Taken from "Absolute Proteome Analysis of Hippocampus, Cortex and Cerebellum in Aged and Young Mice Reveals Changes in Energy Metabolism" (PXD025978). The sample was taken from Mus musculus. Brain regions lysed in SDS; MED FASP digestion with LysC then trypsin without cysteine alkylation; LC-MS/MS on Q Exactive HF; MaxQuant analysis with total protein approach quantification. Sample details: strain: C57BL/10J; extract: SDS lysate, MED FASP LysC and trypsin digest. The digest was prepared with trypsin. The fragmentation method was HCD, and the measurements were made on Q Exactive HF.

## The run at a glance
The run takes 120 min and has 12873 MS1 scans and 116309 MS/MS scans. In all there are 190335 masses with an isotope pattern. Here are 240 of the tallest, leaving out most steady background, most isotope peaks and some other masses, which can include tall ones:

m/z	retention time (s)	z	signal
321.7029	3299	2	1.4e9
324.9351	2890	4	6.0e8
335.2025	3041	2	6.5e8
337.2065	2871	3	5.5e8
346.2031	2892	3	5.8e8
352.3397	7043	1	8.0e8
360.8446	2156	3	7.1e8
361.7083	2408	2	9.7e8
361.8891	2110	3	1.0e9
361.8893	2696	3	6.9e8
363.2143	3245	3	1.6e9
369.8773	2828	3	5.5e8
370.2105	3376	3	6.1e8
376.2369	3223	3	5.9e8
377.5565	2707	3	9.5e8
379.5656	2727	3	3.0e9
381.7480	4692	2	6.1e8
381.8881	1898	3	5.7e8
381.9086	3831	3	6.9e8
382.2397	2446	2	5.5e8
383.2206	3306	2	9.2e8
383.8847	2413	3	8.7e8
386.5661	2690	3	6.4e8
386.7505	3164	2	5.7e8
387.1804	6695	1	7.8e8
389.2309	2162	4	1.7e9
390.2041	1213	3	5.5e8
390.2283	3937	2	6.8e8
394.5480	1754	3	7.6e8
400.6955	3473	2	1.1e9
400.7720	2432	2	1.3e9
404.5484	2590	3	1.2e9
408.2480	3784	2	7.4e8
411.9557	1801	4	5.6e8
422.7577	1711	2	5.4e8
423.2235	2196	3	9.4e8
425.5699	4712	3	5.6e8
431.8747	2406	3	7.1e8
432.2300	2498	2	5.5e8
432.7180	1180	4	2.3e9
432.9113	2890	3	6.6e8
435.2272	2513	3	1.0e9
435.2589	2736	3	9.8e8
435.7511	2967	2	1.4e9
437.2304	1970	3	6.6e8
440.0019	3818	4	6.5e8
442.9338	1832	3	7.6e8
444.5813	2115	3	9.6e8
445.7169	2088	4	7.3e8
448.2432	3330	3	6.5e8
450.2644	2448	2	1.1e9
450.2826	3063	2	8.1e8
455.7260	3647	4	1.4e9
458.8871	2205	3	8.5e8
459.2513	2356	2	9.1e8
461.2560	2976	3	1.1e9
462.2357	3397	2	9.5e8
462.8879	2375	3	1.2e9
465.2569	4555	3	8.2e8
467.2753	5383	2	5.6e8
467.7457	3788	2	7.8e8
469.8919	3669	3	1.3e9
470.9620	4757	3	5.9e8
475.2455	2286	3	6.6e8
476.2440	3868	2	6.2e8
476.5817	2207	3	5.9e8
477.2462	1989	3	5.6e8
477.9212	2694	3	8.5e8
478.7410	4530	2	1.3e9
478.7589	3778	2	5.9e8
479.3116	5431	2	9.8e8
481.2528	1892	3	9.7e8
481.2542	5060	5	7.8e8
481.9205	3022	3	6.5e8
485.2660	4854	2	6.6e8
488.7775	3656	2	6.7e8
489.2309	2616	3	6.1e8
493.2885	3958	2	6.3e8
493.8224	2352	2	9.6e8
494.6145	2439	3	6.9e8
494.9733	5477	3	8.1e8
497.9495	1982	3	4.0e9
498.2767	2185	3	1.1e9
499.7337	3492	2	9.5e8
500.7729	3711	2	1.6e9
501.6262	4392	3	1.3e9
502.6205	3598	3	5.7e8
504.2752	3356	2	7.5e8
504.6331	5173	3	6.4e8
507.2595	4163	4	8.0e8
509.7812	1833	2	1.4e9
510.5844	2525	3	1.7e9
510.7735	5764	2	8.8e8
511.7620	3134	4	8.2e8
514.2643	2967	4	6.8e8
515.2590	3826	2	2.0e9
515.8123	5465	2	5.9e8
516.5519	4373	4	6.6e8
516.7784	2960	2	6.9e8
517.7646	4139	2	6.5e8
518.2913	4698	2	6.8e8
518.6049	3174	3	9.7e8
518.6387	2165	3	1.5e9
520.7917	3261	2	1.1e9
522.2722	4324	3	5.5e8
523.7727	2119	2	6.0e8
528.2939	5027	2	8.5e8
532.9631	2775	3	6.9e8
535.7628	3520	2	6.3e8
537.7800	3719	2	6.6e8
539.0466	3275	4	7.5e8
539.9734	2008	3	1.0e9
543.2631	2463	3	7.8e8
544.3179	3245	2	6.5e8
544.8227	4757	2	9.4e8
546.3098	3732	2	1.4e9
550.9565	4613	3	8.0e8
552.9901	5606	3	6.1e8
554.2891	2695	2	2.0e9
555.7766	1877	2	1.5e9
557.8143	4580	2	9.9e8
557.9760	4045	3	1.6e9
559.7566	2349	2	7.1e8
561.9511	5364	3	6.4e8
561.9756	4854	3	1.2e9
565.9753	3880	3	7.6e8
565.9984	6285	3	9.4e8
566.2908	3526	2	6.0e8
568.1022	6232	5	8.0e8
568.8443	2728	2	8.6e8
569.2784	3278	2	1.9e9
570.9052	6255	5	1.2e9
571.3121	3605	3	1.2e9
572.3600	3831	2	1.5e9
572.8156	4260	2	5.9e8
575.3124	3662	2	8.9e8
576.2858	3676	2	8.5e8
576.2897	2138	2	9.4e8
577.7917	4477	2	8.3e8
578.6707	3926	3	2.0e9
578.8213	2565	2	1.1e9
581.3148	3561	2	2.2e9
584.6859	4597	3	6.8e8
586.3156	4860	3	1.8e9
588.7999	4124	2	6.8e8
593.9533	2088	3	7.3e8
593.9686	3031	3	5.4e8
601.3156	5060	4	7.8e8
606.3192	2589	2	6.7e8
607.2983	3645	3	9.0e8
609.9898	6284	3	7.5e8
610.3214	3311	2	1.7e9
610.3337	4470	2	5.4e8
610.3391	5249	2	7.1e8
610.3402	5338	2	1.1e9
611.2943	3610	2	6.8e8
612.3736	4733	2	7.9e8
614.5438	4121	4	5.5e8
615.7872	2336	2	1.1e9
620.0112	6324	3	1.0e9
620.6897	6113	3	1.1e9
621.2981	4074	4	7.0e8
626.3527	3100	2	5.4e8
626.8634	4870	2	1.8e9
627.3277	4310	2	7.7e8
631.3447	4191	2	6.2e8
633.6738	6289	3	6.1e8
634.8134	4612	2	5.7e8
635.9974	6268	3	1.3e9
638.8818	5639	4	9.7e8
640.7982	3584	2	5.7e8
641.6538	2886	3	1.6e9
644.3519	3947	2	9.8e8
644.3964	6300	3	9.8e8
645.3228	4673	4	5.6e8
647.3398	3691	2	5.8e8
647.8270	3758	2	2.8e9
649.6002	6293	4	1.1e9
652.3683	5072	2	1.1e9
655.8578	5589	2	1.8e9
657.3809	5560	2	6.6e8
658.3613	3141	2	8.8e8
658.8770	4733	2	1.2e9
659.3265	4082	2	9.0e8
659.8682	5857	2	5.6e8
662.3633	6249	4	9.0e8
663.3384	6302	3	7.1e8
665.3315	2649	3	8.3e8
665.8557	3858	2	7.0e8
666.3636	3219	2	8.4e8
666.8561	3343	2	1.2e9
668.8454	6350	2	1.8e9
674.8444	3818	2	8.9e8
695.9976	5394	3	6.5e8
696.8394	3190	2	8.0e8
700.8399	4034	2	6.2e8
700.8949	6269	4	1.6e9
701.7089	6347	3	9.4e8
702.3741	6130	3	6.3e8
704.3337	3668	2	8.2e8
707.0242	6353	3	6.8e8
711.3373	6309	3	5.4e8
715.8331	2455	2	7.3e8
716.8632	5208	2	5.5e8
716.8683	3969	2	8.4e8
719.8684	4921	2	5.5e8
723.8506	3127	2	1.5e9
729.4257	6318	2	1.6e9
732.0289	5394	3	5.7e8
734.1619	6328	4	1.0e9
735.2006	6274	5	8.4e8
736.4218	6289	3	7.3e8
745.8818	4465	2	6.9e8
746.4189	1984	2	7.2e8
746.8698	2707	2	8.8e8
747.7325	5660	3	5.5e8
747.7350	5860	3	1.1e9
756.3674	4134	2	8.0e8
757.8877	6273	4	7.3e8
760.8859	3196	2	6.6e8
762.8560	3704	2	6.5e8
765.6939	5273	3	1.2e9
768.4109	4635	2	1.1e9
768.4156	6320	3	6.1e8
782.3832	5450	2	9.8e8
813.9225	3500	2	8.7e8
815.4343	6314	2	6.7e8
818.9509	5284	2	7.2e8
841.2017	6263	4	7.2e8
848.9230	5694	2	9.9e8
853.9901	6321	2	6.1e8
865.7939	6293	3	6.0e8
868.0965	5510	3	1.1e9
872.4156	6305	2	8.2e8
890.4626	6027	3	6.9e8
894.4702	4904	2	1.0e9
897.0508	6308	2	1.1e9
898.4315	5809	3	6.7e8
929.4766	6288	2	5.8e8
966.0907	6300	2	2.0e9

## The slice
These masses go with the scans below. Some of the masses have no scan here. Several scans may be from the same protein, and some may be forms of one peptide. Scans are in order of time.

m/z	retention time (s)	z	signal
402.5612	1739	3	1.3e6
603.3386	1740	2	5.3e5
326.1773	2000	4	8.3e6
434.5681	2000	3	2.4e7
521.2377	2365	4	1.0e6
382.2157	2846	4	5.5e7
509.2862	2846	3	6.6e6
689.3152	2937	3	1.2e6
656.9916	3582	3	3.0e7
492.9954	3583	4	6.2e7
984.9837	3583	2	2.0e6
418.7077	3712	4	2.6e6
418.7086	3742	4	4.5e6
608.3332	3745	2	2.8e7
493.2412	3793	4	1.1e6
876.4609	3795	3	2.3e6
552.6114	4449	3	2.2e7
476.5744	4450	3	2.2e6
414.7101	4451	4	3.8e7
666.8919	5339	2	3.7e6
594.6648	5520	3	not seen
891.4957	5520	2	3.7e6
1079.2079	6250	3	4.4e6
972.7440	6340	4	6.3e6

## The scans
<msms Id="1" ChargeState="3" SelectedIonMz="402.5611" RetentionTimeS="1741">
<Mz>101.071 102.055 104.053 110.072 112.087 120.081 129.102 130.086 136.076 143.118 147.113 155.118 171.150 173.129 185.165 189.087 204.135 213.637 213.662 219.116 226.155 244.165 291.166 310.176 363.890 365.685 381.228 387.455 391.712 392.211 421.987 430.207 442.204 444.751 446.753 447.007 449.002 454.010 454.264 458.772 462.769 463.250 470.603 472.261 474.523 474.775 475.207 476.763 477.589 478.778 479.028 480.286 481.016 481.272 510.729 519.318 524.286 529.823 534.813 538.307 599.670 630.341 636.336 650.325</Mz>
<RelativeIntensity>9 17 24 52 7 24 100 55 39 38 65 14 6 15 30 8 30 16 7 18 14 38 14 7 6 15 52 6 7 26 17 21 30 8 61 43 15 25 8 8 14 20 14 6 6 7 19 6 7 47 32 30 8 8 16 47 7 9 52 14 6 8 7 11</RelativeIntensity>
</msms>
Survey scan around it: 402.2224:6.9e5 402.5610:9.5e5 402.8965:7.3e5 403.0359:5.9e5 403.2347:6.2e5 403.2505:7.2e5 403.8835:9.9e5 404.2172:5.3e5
Identified fragments:
- imm M, 104.053
- imm R-NH3, 112.087
- y1-H2O+, 129.102
- y1-NH3+, 130.086
- y1+, 147.113
- y2+, 204.135
- a2+, 219.116
- y3+, 291.166
- parent-CH4SO+++, 381.228
- y4+, 392.211
- y5+, 463.250
- y9++, 480.286
- y10++, 529.823
- b5+, 630.341
Best hit: M(+15.99)VIRNIATSGK [0.99]
Protein: Glycogen phosphorylase, muscle form (Pygm, Q9WUB3)

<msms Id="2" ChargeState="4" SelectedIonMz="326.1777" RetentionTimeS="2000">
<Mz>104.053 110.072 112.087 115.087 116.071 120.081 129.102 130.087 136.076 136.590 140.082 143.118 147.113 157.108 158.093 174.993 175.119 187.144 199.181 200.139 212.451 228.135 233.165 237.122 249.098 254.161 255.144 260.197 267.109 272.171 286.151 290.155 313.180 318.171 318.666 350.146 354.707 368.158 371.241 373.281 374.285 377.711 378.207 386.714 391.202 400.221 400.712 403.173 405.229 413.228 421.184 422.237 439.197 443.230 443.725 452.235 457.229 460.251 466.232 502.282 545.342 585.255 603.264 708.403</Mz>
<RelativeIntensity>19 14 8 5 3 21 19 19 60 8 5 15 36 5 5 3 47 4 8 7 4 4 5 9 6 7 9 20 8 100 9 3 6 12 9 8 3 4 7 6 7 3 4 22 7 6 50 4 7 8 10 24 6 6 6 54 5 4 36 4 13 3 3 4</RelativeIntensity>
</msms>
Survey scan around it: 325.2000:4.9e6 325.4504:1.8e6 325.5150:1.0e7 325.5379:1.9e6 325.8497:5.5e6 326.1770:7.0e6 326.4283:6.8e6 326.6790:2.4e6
Identified fragments:
- imm M, 104.053
- imm R-NH3, 112.087
- imm F, 120.081
- y2++, 136.590
- y1-H2O+, 157.108
- y1-NH3+, 158.093
- y1+, 175.119
- y2-H2O+, 254.161
- y2-NH3+, 255.144
- y2+, 272.171
- b2+, 286.151
- b5-H2O++, 318.171
- b5-NH3++, 318.666
- y3+, 371.241
- b6++, 400.712
- b7-H2O++, 457.229
- y7++, 460.251
- b7++, 466.232
- y4+, 502.282
Best hit: REPNRFMVPR [0.99]
Protein: Glycogen phosphorylase, muscle form (Pygm, Q9WUB3)

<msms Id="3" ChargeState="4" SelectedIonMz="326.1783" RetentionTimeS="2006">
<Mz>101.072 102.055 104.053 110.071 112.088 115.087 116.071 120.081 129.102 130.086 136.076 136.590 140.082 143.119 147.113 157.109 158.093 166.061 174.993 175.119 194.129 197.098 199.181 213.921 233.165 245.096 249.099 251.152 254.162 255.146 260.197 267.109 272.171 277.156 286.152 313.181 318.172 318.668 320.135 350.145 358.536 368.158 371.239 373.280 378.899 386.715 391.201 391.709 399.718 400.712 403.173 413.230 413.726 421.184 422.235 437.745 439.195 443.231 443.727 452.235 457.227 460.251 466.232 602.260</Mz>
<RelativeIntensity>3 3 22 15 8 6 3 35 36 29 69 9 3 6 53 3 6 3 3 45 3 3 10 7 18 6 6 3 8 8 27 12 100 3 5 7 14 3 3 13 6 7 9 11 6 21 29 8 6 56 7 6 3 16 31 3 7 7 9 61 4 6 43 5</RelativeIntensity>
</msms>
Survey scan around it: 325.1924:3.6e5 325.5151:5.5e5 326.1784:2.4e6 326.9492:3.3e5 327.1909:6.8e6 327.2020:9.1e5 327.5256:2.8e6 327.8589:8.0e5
The same precursor as scan 2 and at about the same time. Shared peaks include scan 2's b2+, b6++, b7++, y1+, y2+, y2++, y3+ and y7++.
Identified fragments:
- imm E, 102.055
- imm M, 104.053
- imm R-NH3, 112.088
- imm F, 120.081
- y2++, 136.590
- y1-H2O+, 157.109
- y1-NH3+, 158.093
- y1+, 175.119
- y2-H2O+, 254.162
- y2-NH3+, 255.146
- y2+, 272.171
- b2+, 286.152
- b5-H2O++, 318.172
- b5-NH3++, 318.668
- y3+, 371.239
- b6-H2O++, 391.709
- b6++, 400.712
- b7-H2O++, 457.227
- y7++, 460.251
- b7++, 466.232
Best hit: REPNRFMVPR [0.99]
Protein: Glycogen phosphorylase, muscle form (Pygm, Q9WUB3)

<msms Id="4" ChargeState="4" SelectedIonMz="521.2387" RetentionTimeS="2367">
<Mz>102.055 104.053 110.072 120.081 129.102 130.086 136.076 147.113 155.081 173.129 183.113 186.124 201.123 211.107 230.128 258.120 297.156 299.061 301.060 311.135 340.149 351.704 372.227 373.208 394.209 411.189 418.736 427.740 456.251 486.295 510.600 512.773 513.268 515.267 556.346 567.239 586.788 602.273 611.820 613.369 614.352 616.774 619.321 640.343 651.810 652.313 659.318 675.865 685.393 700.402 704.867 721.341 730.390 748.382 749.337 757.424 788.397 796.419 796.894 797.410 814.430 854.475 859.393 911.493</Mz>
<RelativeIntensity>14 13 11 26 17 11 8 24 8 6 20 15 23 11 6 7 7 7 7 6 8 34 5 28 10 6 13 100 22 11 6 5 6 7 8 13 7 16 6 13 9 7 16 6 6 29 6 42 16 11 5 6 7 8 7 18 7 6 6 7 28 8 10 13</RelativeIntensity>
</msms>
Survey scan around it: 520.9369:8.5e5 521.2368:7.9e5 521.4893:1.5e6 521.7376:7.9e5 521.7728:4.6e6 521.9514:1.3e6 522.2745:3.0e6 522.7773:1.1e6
Identified fragments:
- imm E, 102.055
- imm M, 104.053
- imm H, 110.072
- imm F, 120.081
- y1-H2O+, 129.102
- y1-NH3+, 130.086
- y1+, 147.113
- y3+, 372.227
- y10++, 567.239
- b5+, 602.273
- y11++, 616.774
- a6+, 721.341
- b6+, 749.337
Best hit: MREANFTVSSMHGDM(+15.99)PQK [0.50]; or MREANFTVSSM(+15.99)HGDMPQK [0.35]
Positional isomers that this scan does not fully resolve.
Protein: Eukaryotic initiation factor 4A-III (Eif4a3, Q91VC3)

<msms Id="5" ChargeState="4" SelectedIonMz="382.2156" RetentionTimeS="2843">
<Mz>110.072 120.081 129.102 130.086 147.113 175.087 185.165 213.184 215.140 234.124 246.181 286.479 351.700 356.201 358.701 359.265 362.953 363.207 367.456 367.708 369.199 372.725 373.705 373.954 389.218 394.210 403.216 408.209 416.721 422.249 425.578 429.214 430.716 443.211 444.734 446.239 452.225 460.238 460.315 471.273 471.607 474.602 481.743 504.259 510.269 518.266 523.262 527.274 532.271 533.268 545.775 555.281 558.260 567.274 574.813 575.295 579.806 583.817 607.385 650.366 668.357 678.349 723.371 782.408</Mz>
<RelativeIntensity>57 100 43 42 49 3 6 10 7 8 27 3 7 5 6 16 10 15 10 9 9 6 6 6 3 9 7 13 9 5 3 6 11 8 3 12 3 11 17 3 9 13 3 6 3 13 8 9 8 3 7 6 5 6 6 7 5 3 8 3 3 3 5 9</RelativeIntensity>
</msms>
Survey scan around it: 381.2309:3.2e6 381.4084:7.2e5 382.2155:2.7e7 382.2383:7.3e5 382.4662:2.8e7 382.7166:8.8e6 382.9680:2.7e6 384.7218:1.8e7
Identified fragments:
- imm H, 110.072
- imm F, 120.081
- y1-H2O+, 129.102
- y1-NH3+, 130.086
- y1+, 147.113
- internal-TL, 215.140
- a2+, 234.124
- y2+, 246.181
- y3+, 359.265
- y6++, 372.725
- internal-NRH, 408.209
- y10+++, 422.249
- b7++, 460.238
- y4+, 460.315
- y11+++, 471.273
- b4+, 532.271
- internal-FNRH, 555.281
- b9-H2O++, 575.295
- y5+, 607.385
- b6+, 782.408
Best hit: NFNRHLHFTLVK [0.99]
Protein: Glycogen phosphorylase, muscle form (Pygm, Q9WUB3)

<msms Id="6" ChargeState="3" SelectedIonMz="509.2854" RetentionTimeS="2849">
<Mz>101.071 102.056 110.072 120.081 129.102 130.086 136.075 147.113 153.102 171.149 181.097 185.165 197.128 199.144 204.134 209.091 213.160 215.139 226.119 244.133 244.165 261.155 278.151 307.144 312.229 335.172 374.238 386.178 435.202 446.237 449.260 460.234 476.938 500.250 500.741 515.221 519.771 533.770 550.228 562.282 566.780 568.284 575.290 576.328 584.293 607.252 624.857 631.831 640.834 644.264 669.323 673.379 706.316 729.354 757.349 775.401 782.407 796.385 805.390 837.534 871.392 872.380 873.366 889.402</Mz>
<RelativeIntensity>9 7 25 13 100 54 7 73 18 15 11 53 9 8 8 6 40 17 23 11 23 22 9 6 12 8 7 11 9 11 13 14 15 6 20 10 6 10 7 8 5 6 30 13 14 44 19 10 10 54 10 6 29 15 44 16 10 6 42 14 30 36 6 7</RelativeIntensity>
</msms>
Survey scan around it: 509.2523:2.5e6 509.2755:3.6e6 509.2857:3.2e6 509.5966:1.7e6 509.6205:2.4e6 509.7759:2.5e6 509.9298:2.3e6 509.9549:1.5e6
The same neutral mass as scan 5, at another charge and at about the same time. Recurring here: that scan's b6+, b7++ and y1+.
Identified fragments:
- imm H, 110.072
- imm F, 120.081
- y1-H2O+, 129.102
- y1-NH3+, 130.086
- y1+, 147.113
- b7++, 460.234
- b8++, 533.770
- b9-H2O++, 575.290
- b9++, 584.293
- b10-H2O++, 631.831
- b10++, 640.834
- b5+, 669.323
- b6+, 782.407
Best hit: NFNRHLHFTLVK [0.99]
Protein: Glycogen phosphorylase, muscle form (Pygm, Q9WUB3)

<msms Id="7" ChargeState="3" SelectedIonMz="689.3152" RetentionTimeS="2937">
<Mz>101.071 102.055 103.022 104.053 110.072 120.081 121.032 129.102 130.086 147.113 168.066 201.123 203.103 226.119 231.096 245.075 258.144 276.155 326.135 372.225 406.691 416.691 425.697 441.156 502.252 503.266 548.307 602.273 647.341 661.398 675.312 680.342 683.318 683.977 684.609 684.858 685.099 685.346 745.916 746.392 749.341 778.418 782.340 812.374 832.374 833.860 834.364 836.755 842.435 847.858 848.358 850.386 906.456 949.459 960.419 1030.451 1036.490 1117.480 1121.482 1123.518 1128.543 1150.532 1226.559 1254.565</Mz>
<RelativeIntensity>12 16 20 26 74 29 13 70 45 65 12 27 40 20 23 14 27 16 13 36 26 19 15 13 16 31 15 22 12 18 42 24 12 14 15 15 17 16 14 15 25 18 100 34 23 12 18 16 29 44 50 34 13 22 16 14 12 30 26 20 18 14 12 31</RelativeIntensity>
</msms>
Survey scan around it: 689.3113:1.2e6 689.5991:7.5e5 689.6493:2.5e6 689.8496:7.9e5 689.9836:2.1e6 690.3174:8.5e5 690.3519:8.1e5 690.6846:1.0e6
Identified fragments:
- imm Q, 101.071
- imm E, 102.055
- imm M, 104.053
- imm H, 110.072
- imm F, 120.081
- y1-H2O+, 129.102
- y1-NH3+, 130.086
- y1+, 147.113
- internal-TV, 201.123
- internal-PQ, 226.119
- y2-NH3+, 258.144
- y3+, 372.225
- y7++, 406.691
- b7-H2O++, 416.691
- b7++, 425.697
- internal-MHGD, 441.156
- y4+, 503.266
- b5+, 602.273
- y6+, 675.312
- parent-H2O+++, 683.318
- b6+, 749.341
- b14++, 782.340
- y7+, 812.374
- b7-H2O+, 832.374
- b15++, 847.858
- b15++ isotope, 848.358
- b7+, 850.386
- b8+, 949.459
- b17++, 960.419
- y9+, 1030.451
- b9+, 1036.490
- y10+, 1117.480
- b10+, 1123.518
- b11+, 1254.565
Best hit: MREANFTVSSMHGDMPQK [0.99]
Protein: Eukaryotic initiation factor 4A-III (Eif4a3, Q91VC3)

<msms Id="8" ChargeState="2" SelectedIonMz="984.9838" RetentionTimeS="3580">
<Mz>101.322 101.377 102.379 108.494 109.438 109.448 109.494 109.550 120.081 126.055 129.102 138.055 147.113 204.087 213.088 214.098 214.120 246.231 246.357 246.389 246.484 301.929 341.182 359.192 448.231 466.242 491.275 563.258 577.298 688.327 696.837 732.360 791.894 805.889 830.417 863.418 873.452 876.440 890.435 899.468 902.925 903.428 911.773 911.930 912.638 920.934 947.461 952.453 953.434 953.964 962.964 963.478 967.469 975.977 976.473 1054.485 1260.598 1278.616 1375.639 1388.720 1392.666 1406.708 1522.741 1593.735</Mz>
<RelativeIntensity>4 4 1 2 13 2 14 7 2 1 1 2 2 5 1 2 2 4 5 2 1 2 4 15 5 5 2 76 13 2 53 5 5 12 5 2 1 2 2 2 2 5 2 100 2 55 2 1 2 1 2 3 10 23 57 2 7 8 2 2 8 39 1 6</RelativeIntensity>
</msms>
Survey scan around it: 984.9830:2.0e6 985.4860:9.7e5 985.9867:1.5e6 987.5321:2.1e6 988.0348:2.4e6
Identified fragments:
- imm F, 120.081
- y1-H2O+, 129.102
- y1+, 147.113
- internal-DP, 213.088
- y3-H2O+, 341.182
- y3+, 359.192
- b4+, 448.231
- b5+, 563.258
- y5+, 577.298
- b12-NH3++, 688.327
- b12++, 696.837
- b13++, 732.360
- b14++, 805.889
- y14-H2O++, 830.417
- b16-H2O++, 902.925
- b16++, 911.930
- y8+, 953.434
- parent-H2O++, 975.977
- parent-NH3++, 976.473
- y9+, 1054.485
- b12-NH3+, 1375.639
- b12+, 1392.666
- y12+, 1406.708
- b14-NH3+, 1593.735
Best hit: FGSRDPVRTNFDAFPDK [0.99]
Protein: Glycogen phosphorylase, muscle form (Pygm, Q9WUB3)

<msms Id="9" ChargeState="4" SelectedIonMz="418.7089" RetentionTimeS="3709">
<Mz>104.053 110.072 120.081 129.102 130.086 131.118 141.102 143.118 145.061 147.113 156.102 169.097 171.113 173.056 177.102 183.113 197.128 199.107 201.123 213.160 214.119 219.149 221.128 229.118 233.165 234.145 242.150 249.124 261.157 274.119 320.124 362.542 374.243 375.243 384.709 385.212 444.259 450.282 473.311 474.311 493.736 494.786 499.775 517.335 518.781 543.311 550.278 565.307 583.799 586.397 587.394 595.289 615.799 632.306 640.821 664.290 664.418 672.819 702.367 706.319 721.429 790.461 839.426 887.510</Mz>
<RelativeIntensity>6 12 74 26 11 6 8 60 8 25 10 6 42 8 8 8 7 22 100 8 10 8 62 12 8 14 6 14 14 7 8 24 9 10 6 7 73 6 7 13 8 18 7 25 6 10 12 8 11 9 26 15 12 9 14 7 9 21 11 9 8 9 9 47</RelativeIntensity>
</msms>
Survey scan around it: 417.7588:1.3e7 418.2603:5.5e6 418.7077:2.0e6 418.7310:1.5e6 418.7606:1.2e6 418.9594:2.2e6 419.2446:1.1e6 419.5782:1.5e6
Identified fragments:
- imm M, 104.053
- imm H, 110.072
- imm F, 120.081
- y1-H2O+, 129.102
- y1-NH3+, 130.086
- y1+, 147.113
- a2+, 201.123
- b2+, 229.118
- y3+, 450.282
- y7++, 493.736
- y8++, 550.278
- y4+, 565.307
- y9-CH4SO++, 583.799
- y9++, 615.799
- y10-CH4SO++, 640.821
- y10++, 672.819
- y5+, 702.367
- y6+, 839.426
Best hit: DIVNMLM(+15.99)HHDRFK [0.98]
Protein: Glycogen phosphorylase, muscle form (Pygm, Q9WUB3)

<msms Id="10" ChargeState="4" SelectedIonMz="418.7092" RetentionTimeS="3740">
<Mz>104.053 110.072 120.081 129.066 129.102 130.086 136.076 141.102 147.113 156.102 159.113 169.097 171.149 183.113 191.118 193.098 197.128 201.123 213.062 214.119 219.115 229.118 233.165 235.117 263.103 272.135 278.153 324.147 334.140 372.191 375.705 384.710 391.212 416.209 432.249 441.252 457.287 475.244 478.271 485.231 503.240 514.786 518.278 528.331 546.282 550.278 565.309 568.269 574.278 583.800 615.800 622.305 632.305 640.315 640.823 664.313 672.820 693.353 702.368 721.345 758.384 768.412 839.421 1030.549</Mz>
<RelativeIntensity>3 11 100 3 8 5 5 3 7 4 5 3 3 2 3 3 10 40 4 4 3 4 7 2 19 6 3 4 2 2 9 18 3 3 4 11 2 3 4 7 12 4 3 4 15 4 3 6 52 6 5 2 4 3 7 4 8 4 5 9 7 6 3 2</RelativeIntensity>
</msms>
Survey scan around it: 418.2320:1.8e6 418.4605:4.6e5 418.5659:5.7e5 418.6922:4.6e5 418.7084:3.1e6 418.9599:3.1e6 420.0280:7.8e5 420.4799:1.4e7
Same precursor as scan 9. Recurring here: that scan's b2+, y1+, y4+, y5+, y6+, y8++, y9++ and y10++.
Identified fragments:
- imm M, 104.053
- imm H, 110.072
- imm F, 120.081
- y1-H2O+, 129.102
- y1-NH3+, 130.086
- y1+, 147.113
- a2+, 201.123
- internal-VN, 214.119
- b2+, 229.118
- internal-DR, 272.135
- y8-CH4SO++, 518.278
- y8++, 550.278
- y4+, 565.309
- y9-CH4SO++, 583.800
- y9++, 615.800
- y10-CH4SO++, 640.823
- y10++, 672.820
- y5+, 702.368
- y6+, 839.421
Best hit: DIVNMLM(+15.99)HHDRFK [0.95]; or DIVNM(+15.99)LMHHDRFK [0.05]
Positional isomers that this scan does not fully resolve.
Protein: Glycogen phosphorylase, muscle form (Pygm, Q9WUB3)

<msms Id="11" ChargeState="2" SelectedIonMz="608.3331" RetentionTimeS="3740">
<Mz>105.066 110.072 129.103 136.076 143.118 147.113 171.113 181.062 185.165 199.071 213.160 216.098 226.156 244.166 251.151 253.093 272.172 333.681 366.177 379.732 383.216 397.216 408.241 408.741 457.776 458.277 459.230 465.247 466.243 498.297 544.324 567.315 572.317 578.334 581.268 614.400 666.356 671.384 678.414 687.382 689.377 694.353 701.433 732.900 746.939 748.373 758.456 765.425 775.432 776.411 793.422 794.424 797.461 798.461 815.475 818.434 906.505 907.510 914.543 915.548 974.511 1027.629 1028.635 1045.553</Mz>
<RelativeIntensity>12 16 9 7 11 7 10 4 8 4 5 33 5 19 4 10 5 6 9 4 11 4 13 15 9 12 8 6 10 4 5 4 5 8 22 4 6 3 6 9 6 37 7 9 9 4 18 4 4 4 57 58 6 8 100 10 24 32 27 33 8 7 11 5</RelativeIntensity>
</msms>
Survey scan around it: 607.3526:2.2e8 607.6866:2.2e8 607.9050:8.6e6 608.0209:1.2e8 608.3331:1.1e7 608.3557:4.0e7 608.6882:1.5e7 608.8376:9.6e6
Identified fragments:
- y1-H2O+, 129.103
- a2+, 143.118
- y1+, 147.113
- b2+, 171.113
- y6-H2O+, 671.384
- y6+, 689.377
- y7+, 818.434
- y9+, 974.511
- y10+, 1045.553
Best hit: GLAGVENVSELK [0.90]
Protein: Glycogen phosphorylase, muscle form (Pygm, Q9WUB3)
Another precursor seems to contribute: SQIHDIVLVGGSTRIPK (3+, m/z 607.35): b2+ 216.098, y2+ 244.166, b4+ 466.243, b5+ 581.268, y5+ 614.400, b6+ 694.353, y6+ 701.433, y7+ 758.456, b7+ 793.422, y8+ 815.475, b8+ 906.505, y9+ 914.543, y10+ 1027.629

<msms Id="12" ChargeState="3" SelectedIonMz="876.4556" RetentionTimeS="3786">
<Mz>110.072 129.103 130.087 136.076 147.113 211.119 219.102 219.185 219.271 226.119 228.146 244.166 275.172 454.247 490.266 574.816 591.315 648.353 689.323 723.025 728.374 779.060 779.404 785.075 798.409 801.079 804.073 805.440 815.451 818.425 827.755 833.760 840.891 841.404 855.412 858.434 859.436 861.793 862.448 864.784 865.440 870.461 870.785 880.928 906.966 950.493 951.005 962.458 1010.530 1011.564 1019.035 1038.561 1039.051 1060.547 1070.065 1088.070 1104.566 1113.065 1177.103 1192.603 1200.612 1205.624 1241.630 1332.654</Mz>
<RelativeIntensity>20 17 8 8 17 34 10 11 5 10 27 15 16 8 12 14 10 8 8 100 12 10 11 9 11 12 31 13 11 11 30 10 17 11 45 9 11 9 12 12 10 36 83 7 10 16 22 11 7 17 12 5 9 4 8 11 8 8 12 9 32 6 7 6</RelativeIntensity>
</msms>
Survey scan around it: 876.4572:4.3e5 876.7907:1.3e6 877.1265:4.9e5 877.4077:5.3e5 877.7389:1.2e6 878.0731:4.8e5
Identified fragments:
- imm H, 110.072
- y1-H2O+, 129.103
- y1-NH3+, 130.087
- imm Y, 136.076
- y1+, 147.113
- b2-NH3+, 211.119
- b2+, 228.146
- y3+, 275.172
- b4+, 454.247
- y5+, 490.266
- b10++, 574.816
- y6+, 591.315
- b11++, 648.353
- y7+, 728.374
- b7-NH3+, 798.409
- b7+, 815.451
- y15++, 858.434
- parent-H2O+++, 870.461
- parent-NH3+++, 870.785
- y16++, 906.966
- b16++, 950.493
- b17-NH3++, 1010.530
- b9+, 1011.564
- b17++, 1019.035
- b18-H2O++, 1060.547
- b19-NH3++, 1104.566
- b19++, 1113.065
- b20++, 1177.103
- y21++, 1200.612
- b21++, 1205.624
- y12+, 1332.654
Best hit: ARPEFTLPVHFYGRVEHTSQGAK [0.99]
Protein: Glycogen phosphorylase, muscle form (Pygm, Q9WUB3)

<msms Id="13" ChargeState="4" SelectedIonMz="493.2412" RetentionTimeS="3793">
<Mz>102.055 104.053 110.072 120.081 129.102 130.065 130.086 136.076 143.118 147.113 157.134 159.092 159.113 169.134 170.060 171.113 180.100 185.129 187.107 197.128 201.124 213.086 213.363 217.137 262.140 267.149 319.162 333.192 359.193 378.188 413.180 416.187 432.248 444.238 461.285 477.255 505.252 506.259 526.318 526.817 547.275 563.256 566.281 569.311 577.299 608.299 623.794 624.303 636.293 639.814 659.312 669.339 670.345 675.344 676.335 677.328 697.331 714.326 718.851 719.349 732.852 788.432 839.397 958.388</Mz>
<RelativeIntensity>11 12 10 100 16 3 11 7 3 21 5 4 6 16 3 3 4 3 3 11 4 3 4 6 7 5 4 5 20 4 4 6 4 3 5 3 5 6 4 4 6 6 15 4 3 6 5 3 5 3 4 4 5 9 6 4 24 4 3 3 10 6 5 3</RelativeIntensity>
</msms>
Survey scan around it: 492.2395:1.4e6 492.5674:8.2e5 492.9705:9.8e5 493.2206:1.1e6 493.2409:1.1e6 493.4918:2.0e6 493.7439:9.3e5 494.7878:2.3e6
Compared with scan 8, this peptide measures about 0.98 Da heavier. Shared peaks include scan 8's b5+, y1+, y3+ and y5+. Moved by the same mass, divided by the ion's charge: that scan's b12++ to 697.331, b13++ to 732.852.
Identified fragments:
- imm F, 120.081
- y1-H2O+, 129.102
- y1-NH3+, 130.086
- y1+, 147.113
- internal-PV-CO, 169.134
- y3++, 180.100
- internal-PV, 197.128
- internal-DP, 213.086
- y2+, 262.140
- y3+, 359.193
- internal-GSRD, 416.187
- y4+, 506.259
- b5+, 563.256
- b10++, 566.281
- y5+, 577.299
- y16+++, 608.299
- b11++, 639.814
- b12++, 697.331
- b13++, 732.852
- y7+, 839.397
Best hit: FGSRDPVRTN(+0.98)FDAFPDK [0.95]
Protein: Glycogen phosphorylase, muscle form (Pygm, Q9WUB3)

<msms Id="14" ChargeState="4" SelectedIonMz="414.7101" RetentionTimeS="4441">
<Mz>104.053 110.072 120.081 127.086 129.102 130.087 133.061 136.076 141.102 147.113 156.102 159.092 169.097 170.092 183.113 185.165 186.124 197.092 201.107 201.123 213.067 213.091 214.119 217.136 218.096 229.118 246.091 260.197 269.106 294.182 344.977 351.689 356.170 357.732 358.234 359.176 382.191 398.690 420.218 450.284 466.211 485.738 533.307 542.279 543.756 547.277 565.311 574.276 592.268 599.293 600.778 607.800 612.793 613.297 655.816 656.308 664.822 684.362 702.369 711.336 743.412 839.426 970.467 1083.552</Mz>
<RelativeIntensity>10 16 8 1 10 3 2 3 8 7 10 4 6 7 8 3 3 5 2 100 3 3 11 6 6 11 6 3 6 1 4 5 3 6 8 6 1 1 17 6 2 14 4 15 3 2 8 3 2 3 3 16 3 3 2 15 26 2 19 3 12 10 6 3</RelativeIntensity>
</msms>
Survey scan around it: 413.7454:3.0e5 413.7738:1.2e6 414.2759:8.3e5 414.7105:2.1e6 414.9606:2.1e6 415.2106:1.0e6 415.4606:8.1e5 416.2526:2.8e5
Compared with scan 9, this peptide measures about 16.00 Da lighter. Shared peaks include scan 9's b2+, y1+, y3+, y4+, y5+ and y6+. Moved by the same mass, divided by the ion's charge: scan 9's y7++ to 485.738, y8++ to 542.279, y9++ to 607.800, y10++ to 664.822.
Identified fragments:
- imm M, 104.053
- imm H, 110.072
- imm F, 120.081
- y1-H2O+, 129.102
- y1-NH3+, 130.087
- y1+, 147.113
- internal-VN-CO, 186.124
- a2+, 201.123
- internal-VN, 214.119
- internal-NM-CO, 218.096
- b2+, 229.118
- internal-NM, 246.091
- internal-MH, 269.106
- y2+, 294.182
- y5++, 351.689
- internal-NML, 359.176
- internal-LMH, 382.191
- y6++, 420.218
- y3+, 450.284
- y7++, 485.738
- y8++, 542.279
- y4+, 565.311
- y9-NH3++, 599.293
- y9++, 607.800
- y10-H2O++, 655.816
- y10-NH3++, 656.308
- y10++, 664.822
- y5-H2O+, 684.362
- y5+, 702.369
- y6+, 839.426
- y7+, 970.467
- y8+, 1083.552
Best hit: DIVNMLMHHDRFK [0.99]
Protein: Glycogen phosphorylase, muscle form (Pygm, Q9WUB3)

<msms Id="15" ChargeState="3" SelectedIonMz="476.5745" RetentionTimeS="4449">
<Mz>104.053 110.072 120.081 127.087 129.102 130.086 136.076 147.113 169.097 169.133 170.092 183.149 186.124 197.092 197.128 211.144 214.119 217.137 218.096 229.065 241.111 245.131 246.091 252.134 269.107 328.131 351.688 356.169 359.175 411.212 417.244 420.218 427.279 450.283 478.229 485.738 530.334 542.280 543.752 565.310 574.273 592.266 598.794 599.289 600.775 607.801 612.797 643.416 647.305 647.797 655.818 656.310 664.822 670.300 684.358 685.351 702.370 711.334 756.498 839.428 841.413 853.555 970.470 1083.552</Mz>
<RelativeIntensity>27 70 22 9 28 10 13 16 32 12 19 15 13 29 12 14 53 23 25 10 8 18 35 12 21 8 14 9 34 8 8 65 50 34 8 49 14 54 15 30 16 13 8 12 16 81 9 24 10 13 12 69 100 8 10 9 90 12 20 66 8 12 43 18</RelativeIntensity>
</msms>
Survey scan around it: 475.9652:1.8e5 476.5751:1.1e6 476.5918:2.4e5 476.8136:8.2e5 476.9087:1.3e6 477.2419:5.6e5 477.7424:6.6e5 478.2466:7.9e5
Compared with scan 14, the neutral mass is about 228.11 Da lighter. The two peak together, so the shorter may have broken off the longer in the ion source. Shared peaks include scan 14's y6+, y6++, y7+, y7++, y8+, y8++, y9++ and y10++.
Identified fragments:
- imm M, 104.053
- imm H, 110.072
- imm F, 120.081
- y1-H2O+, 129.102
- y1-NH3+, 130.086
- y1+, 147.113
- a2+, 186.124
- b2-NH3+, 197.092
- b2+, 214.119
- internal-ML-CO, 217.137
- internal-NM-CO, 218.096
- internal-MH-CO, 241.111
- internal-ML, 245.131
- internal-NM, 246.091
- internal-MH, 269.107
- b3-NH3+, 328.131
- y5++, 351.688
- internal-NML, 359.175
- y6-H2O++, 411.212
- y6++, 420.218
- y3+, 450.283
- y7++, 485.738
- y8++, 542.280
- y4+, 565.310
- y9-H2O++, 598.794
- y9-NH3++, 599.289
- y9++, 607.801
- y10-H2O++, 655.818
- y10-NH3++, 656.310
- y10++, 664.822
- y5-H2O+, 684.358
- y5+, 702.370
- y6+, 839.428
- y7+, 970.470
- y8+, 1083.552
Best hit: VNMLMHHDRFK [0.99]
Protein: Glycogen phosphorylase, muscle form (Pygm, Q9WUB3)

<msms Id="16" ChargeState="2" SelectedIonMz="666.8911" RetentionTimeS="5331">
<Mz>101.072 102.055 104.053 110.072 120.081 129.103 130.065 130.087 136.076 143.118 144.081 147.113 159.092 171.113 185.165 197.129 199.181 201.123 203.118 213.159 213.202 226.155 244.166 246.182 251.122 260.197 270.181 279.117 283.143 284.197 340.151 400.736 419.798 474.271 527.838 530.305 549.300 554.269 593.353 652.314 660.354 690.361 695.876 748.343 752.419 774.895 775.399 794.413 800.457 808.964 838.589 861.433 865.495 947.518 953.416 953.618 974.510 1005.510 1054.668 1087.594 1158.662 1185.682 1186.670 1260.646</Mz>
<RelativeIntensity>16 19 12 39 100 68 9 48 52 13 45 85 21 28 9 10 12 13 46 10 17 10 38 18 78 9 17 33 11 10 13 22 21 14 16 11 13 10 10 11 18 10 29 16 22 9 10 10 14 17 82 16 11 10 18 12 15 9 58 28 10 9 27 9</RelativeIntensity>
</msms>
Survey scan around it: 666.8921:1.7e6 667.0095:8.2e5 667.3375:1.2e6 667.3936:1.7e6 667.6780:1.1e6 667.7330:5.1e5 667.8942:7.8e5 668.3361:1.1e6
Identified fragments:
- imm M, 104.053
- imm F, 120.081
- y1-H2O+, 129.103
- y1-NH3+, 130.087
- y1+, 147.113
- internal-LV-CO, 185.165
- internal-LV, 213.159
- y2+, 246.182
- a2+, 251.122
- b2+, 279.117
- y7++, 419.798
- y9++, 527.838
- y10++, 593.353
- y7+, 838.589
- b7+, 861.433
- y8+, 953.618
- b8+, 974.510
- y9+, 1054.668
- b9+, 1087.594
- b10+, 1186.670
Best hit: FMTDPIRILVK [0.99]
Protein: Eukaryotic initiation factor 4A-III (Eif4a3, Q91VC3)

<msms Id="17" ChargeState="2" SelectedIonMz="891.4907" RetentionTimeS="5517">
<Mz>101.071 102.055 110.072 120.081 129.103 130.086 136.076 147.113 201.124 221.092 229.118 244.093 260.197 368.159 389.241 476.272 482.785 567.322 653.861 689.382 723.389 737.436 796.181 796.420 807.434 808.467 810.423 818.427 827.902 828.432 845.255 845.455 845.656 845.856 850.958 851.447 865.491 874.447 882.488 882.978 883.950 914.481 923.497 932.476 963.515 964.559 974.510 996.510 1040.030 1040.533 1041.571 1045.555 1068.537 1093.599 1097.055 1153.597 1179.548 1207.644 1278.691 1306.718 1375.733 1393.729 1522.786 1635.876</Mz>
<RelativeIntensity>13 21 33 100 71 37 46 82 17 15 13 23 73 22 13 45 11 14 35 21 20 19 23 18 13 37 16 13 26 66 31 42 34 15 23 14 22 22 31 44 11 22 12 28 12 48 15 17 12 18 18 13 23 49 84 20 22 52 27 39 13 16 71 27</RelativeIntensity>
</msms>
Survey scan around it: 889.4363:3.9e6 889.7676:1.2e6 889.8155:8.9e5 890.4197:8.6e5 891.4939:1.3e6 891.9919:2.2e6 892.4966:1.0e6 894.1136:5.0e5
Against scan 11, this peptide measures about 566.32 Da heavier. Shared peaks include scan 11's y1+, y6+, y7+, y9+ and y10+. Moved by the same mass: scan 11's b2+ to 737.436 (b7+ here).
Identified fragments:
- imm Q, 101.071
- imm E, 102.055
- y1-H2O+, 129.103
- y1-NH3+, 130.086
- y1+, 147.113
- internal-IS, 201.124
- internal-VE, 229.118
- internal-EN, 244.093
- y2+, 260.197
- y3+, 389.241
- y4+, 476.272
- b10++, 482.785
- b5+, 567.322
- b13++, 653.861
- y6+, 689.382
- b7+, 737.436
- b8+, 808.467
- y7+, 818.427
- b9+, 865.491
- parent-H2O++, 882.488
- parent-NH3++, 882.978
- b10+, 964.559
- y9+, 974.510
- y10+, 1045.555
- b11+, 1093.599
- b12+, 1207.644
- b13+, 1306.718
- b14-H2O+, 1375.733
- b14+, 1393.729
- b15+, 1522.786
- b16+, 1635.876
Best hit: (-17.03)-QISVRGLAGVENVSELK [0.99]
Protein: Glycogen phosphorylase, muscle form (Pygm, Q9WUB3)

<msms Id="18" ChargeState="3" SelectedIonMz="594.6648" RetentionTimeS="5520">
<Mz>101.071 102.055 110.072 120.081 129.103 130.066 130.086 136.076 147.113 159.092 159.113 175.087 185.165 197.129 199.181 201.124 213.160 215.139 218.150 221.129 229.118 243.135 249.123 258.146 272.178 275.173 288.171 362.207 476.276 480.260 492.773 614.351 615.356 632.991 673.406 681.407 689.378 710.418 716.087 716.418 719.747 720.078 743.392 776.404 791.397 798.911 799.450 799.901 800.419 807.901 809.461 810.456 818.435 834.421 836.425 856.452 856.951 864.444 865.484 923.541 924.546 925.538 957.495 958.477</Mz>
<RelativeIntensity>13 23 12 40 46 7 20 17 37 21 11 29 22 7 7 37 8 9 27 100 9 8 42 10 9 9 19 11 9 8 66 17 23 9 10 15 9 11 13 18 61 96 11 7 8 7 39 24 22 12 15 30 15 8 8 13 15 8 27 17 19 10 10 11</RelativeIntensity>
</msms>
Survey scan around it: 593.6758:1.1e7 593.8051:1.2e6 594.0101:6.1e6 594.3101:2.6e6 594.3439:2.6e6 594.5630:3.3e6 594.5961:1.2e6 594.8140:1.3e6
The same neutral mass as scan 17, at another charge and at about the same time. The peaks in common include that scan's b9+, y1+, y4+, y6+ and y7+.
Identified fragments:
- imm Q, 101.071
- imm E, 102.055
- y1-H2O+, 129.103
- y1-NH3+, 130.086
- y1+, 147.113
- a2+, 197.129
- y5++, 288.171
- y4+, 476.276
- y6+, 689.378
- y7-H2O+, 800.419
- y7+, 818.435
- b9+, 865.484
- y9-NH3+, 957.495
Best hit: (-17.03)-QISVRGLAGVENVSELK [0.90]
Protein: Glycogen phosphorylase, muscle form (Pygm, Q9WUB3)

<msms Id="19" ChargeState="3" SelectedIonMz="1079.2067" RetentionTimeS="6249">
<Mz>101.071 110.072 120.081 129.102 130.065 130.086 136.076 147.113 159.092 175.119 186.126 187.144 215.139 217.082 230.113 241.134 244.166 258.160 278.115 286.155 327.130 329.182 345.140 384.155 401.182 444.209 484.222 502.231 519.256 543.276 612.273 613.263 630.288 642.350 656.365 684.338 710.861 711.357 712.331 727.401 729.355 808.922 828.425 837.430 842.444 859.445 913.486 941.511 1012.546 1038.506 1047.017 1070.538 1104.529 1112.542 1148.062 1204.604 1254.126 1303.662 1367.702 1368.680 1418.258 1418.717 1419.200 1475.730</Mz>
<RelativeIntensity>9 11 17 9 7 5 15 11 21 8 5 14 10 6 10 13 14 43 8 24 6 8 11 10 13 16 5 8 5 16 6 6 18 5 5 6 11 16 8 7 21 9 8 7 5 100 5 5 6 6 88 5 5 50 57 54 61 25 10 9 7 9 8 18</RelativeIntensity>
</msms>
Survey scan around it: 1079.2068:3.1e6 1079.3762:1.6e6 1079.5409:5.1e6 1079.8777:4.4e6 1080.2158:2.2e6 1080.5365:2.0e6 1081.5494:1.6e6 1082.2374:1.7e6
Identified fragments:
- imm Q, 101.071
- imm Y, 136.076
- imm W, 159.092
- y1+, 175.119
- internal-DT, 217.082
- internal-TQ, 230.113
- a2+, 258.160
- b2+, 286.155
- internal-DTQ-H2O, 327.130
- internal-TQV, 329.182
- internal-DTQ, 345.140
- b3+, 401.182
- internal-VDTQ, 444.209
- b4-H2O+, 484.222
- b4+, 502.231
- b5-H2O+, 612.273
- b5-NH3+, 613.263
- b5+, 630.288
- y12++, 710.861
- y12++ isotope, 711.357
- b6-NH3+, 712.331
- b6+, 729.355
- y14++, 808.922
- b7+, 828.425
- y15++, 859.445
- b8+, 941.511
- b9+, 1012.546
- y18-NH3++, 1038.506
- y18++, 1047.017
- y19++, 1112.542
- y20++, 1148.062
- y21++, 1204.604
- y22++, 1254.126
- y23++, 1303.662
- y24++, 1367.702
- y26++, 1475.730
Best hit: WVDTQVVLAMPYDTPVPGYRNNVVNTMR [0.90]
Protein: Glycogen phosphorylase, muscle form (Pygm, Q9WUB3)

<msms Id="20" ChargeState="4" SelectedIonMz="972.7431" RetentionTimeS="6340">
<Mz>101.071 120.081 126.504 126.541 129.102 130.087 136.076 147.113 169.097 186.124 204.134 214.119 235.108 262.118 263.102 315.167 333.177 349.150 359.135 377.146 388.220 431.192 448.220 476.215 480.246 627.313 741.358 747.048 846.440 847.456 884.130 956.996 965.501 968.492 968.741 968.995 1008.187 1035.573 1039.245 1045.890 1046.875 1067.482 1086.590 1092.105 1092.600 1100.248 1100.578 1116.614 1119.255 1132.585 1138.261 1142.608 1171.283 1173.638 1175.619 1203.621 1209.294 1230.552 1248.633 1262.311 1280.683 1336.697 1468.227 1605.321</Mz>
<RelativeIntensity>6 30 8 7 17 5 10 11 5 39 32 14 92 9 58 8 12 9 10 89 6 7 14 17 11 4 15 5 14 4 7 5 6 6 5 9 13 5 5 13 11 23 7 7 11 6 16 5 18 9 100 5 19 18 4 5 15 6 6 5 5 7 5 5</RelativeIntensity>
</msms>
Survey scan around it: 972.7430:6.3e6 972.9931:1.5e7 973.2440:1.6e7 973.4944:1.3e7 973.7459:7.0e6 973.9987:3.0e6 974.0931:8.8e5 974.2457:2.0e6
Identified fragments:
- imm Q, 101.071
- imm F, 120.081
- y1-H2O+, 129.102
- y1-NH3+, 130.087
- imm Y, 136.076
- y1+, 147.113
- y2-H2O+, 186.124
- y2+, 204.134
- internal-NV, 214.119
- a2+, 235.108
- internal-FN, 262.118
- b2+, 263.102
- y3-H2O+, 315.167
- y3+, 333.177
- a3+, 349.150
- b3-H2O+, 359.135
- b3+, 377.146
- a4+, 448.220
- b4+, 476.215
- y4+, 480.246
- y5+, 627.313
- y6+, 741.358
- y16++, 956.996
- y25+++, 965.501
- parent-NH3++++, 968.492
- parent-NH3++++ isotope, 968.741
- parent-NH3++++ 2nd isotope, 968.995
- y26+++, 1008.187
- y27+++, 1045.890
- y9+, 1067.482
- y28+++, 1100.248
- y28+++ isotope, 1100.578
- y29+++, 1119.255
- y30+++, 1138.261
- y31+++, 1171.283
- y32+++, 1209.294
- y10+, 1230.552
- y21++, 1248.633
Best hit: DFNVGGYIQAVLDRNLAENISRVLYPNDNFFEGK [0.99]
Protein: Glycogen phosphorylase, muscle form (Pygm, Q9WUB3)

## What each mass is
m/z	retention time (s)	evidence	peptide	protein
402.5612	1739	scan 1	M(+15.99)VIRNIATSGK	Pygm
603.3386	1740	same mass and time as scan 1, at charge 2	M(+15.99)VIRNIATSGK	Pygm
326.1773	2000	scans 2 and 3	REPNRFMVPR	Pygm
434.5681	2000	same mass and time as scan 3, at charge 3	REPNRFMVPR	Pygm
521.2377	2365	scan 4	MREANFTVSSMHGDM(+15.99)PQK (site uncertain)	Eif4a3
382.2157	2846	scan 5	NFNRHLHFTLVK	Pygm
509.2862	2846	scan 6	NFNRHLHFTLVK	Pygm
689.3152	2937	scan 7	MREANFTVSSMHGDMPQK	Eif4a3
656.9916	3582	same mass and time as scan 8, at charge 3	FGSRDPVRTNFDAFPDK	Pygm
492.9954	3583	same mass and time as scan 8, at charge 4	FGSRDPVRTNFDAFPDK	Pygm
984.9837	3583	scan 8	FGSRDPVRTNFDAFPDK	Pygm
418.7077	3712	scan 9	DIVNMLM(+15.99)HHDRFK	Pygm
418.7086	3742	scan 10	DIVNMLM(+15.99)HHDRFK (site uncertain)	Pygm
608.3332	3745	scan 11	GLAGVENVSELK	Pygm
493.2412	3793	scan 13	FGSRDPVRTN(+0.98)FDAFPDK	Pygm
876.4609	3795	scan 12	ARPEFTLPVHFYGRVEHTSQGAK	Pygm
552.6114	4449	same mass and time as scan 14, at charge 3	DIVNMLMHHDRFK	Pygm
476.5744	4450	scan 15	VNMLMHHDRFK	Pygm
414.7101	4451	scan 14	DIVNMLMHHDRFK	Pygm
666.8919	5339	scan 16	FMTDPIRILVK	Eif4a3
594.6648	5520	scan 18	(-17.03)-QISVRGLAGVENVSELK	Pygm
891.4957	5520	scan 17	(-17.03)-QISVRGLAGVENVSELK	Pygm
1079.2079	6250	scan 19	WVDTQVVLAMPYDTPVPGYRNNVVNTMR	Pygm
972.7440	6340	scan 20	DFNVGGYIQAVLDRNLAENISRVLYPNDNFFEGK	Pygm

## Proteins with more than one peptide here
- Scans 1, 2, 3, 5, 6, 8, 9, 10, 11, 12, 13, 14, 15, 17, 18, 19 and 20: 11 peptides of Glycogen phosphorylase, muscle form (Pygm, Q9WUB3). These scans cover residues 13-29, 31-42, 193-243, 257-290, 317-333, 593-602, 761-773 and 801-811 of its 842 residues.
- Scans 4, 7 and 16: 2 peptides of Eukaryotic initiation factor 4A-III (Eif4a3, Q91VC3). These scans cover residues 232-242 and 297-314 of its 411 residues.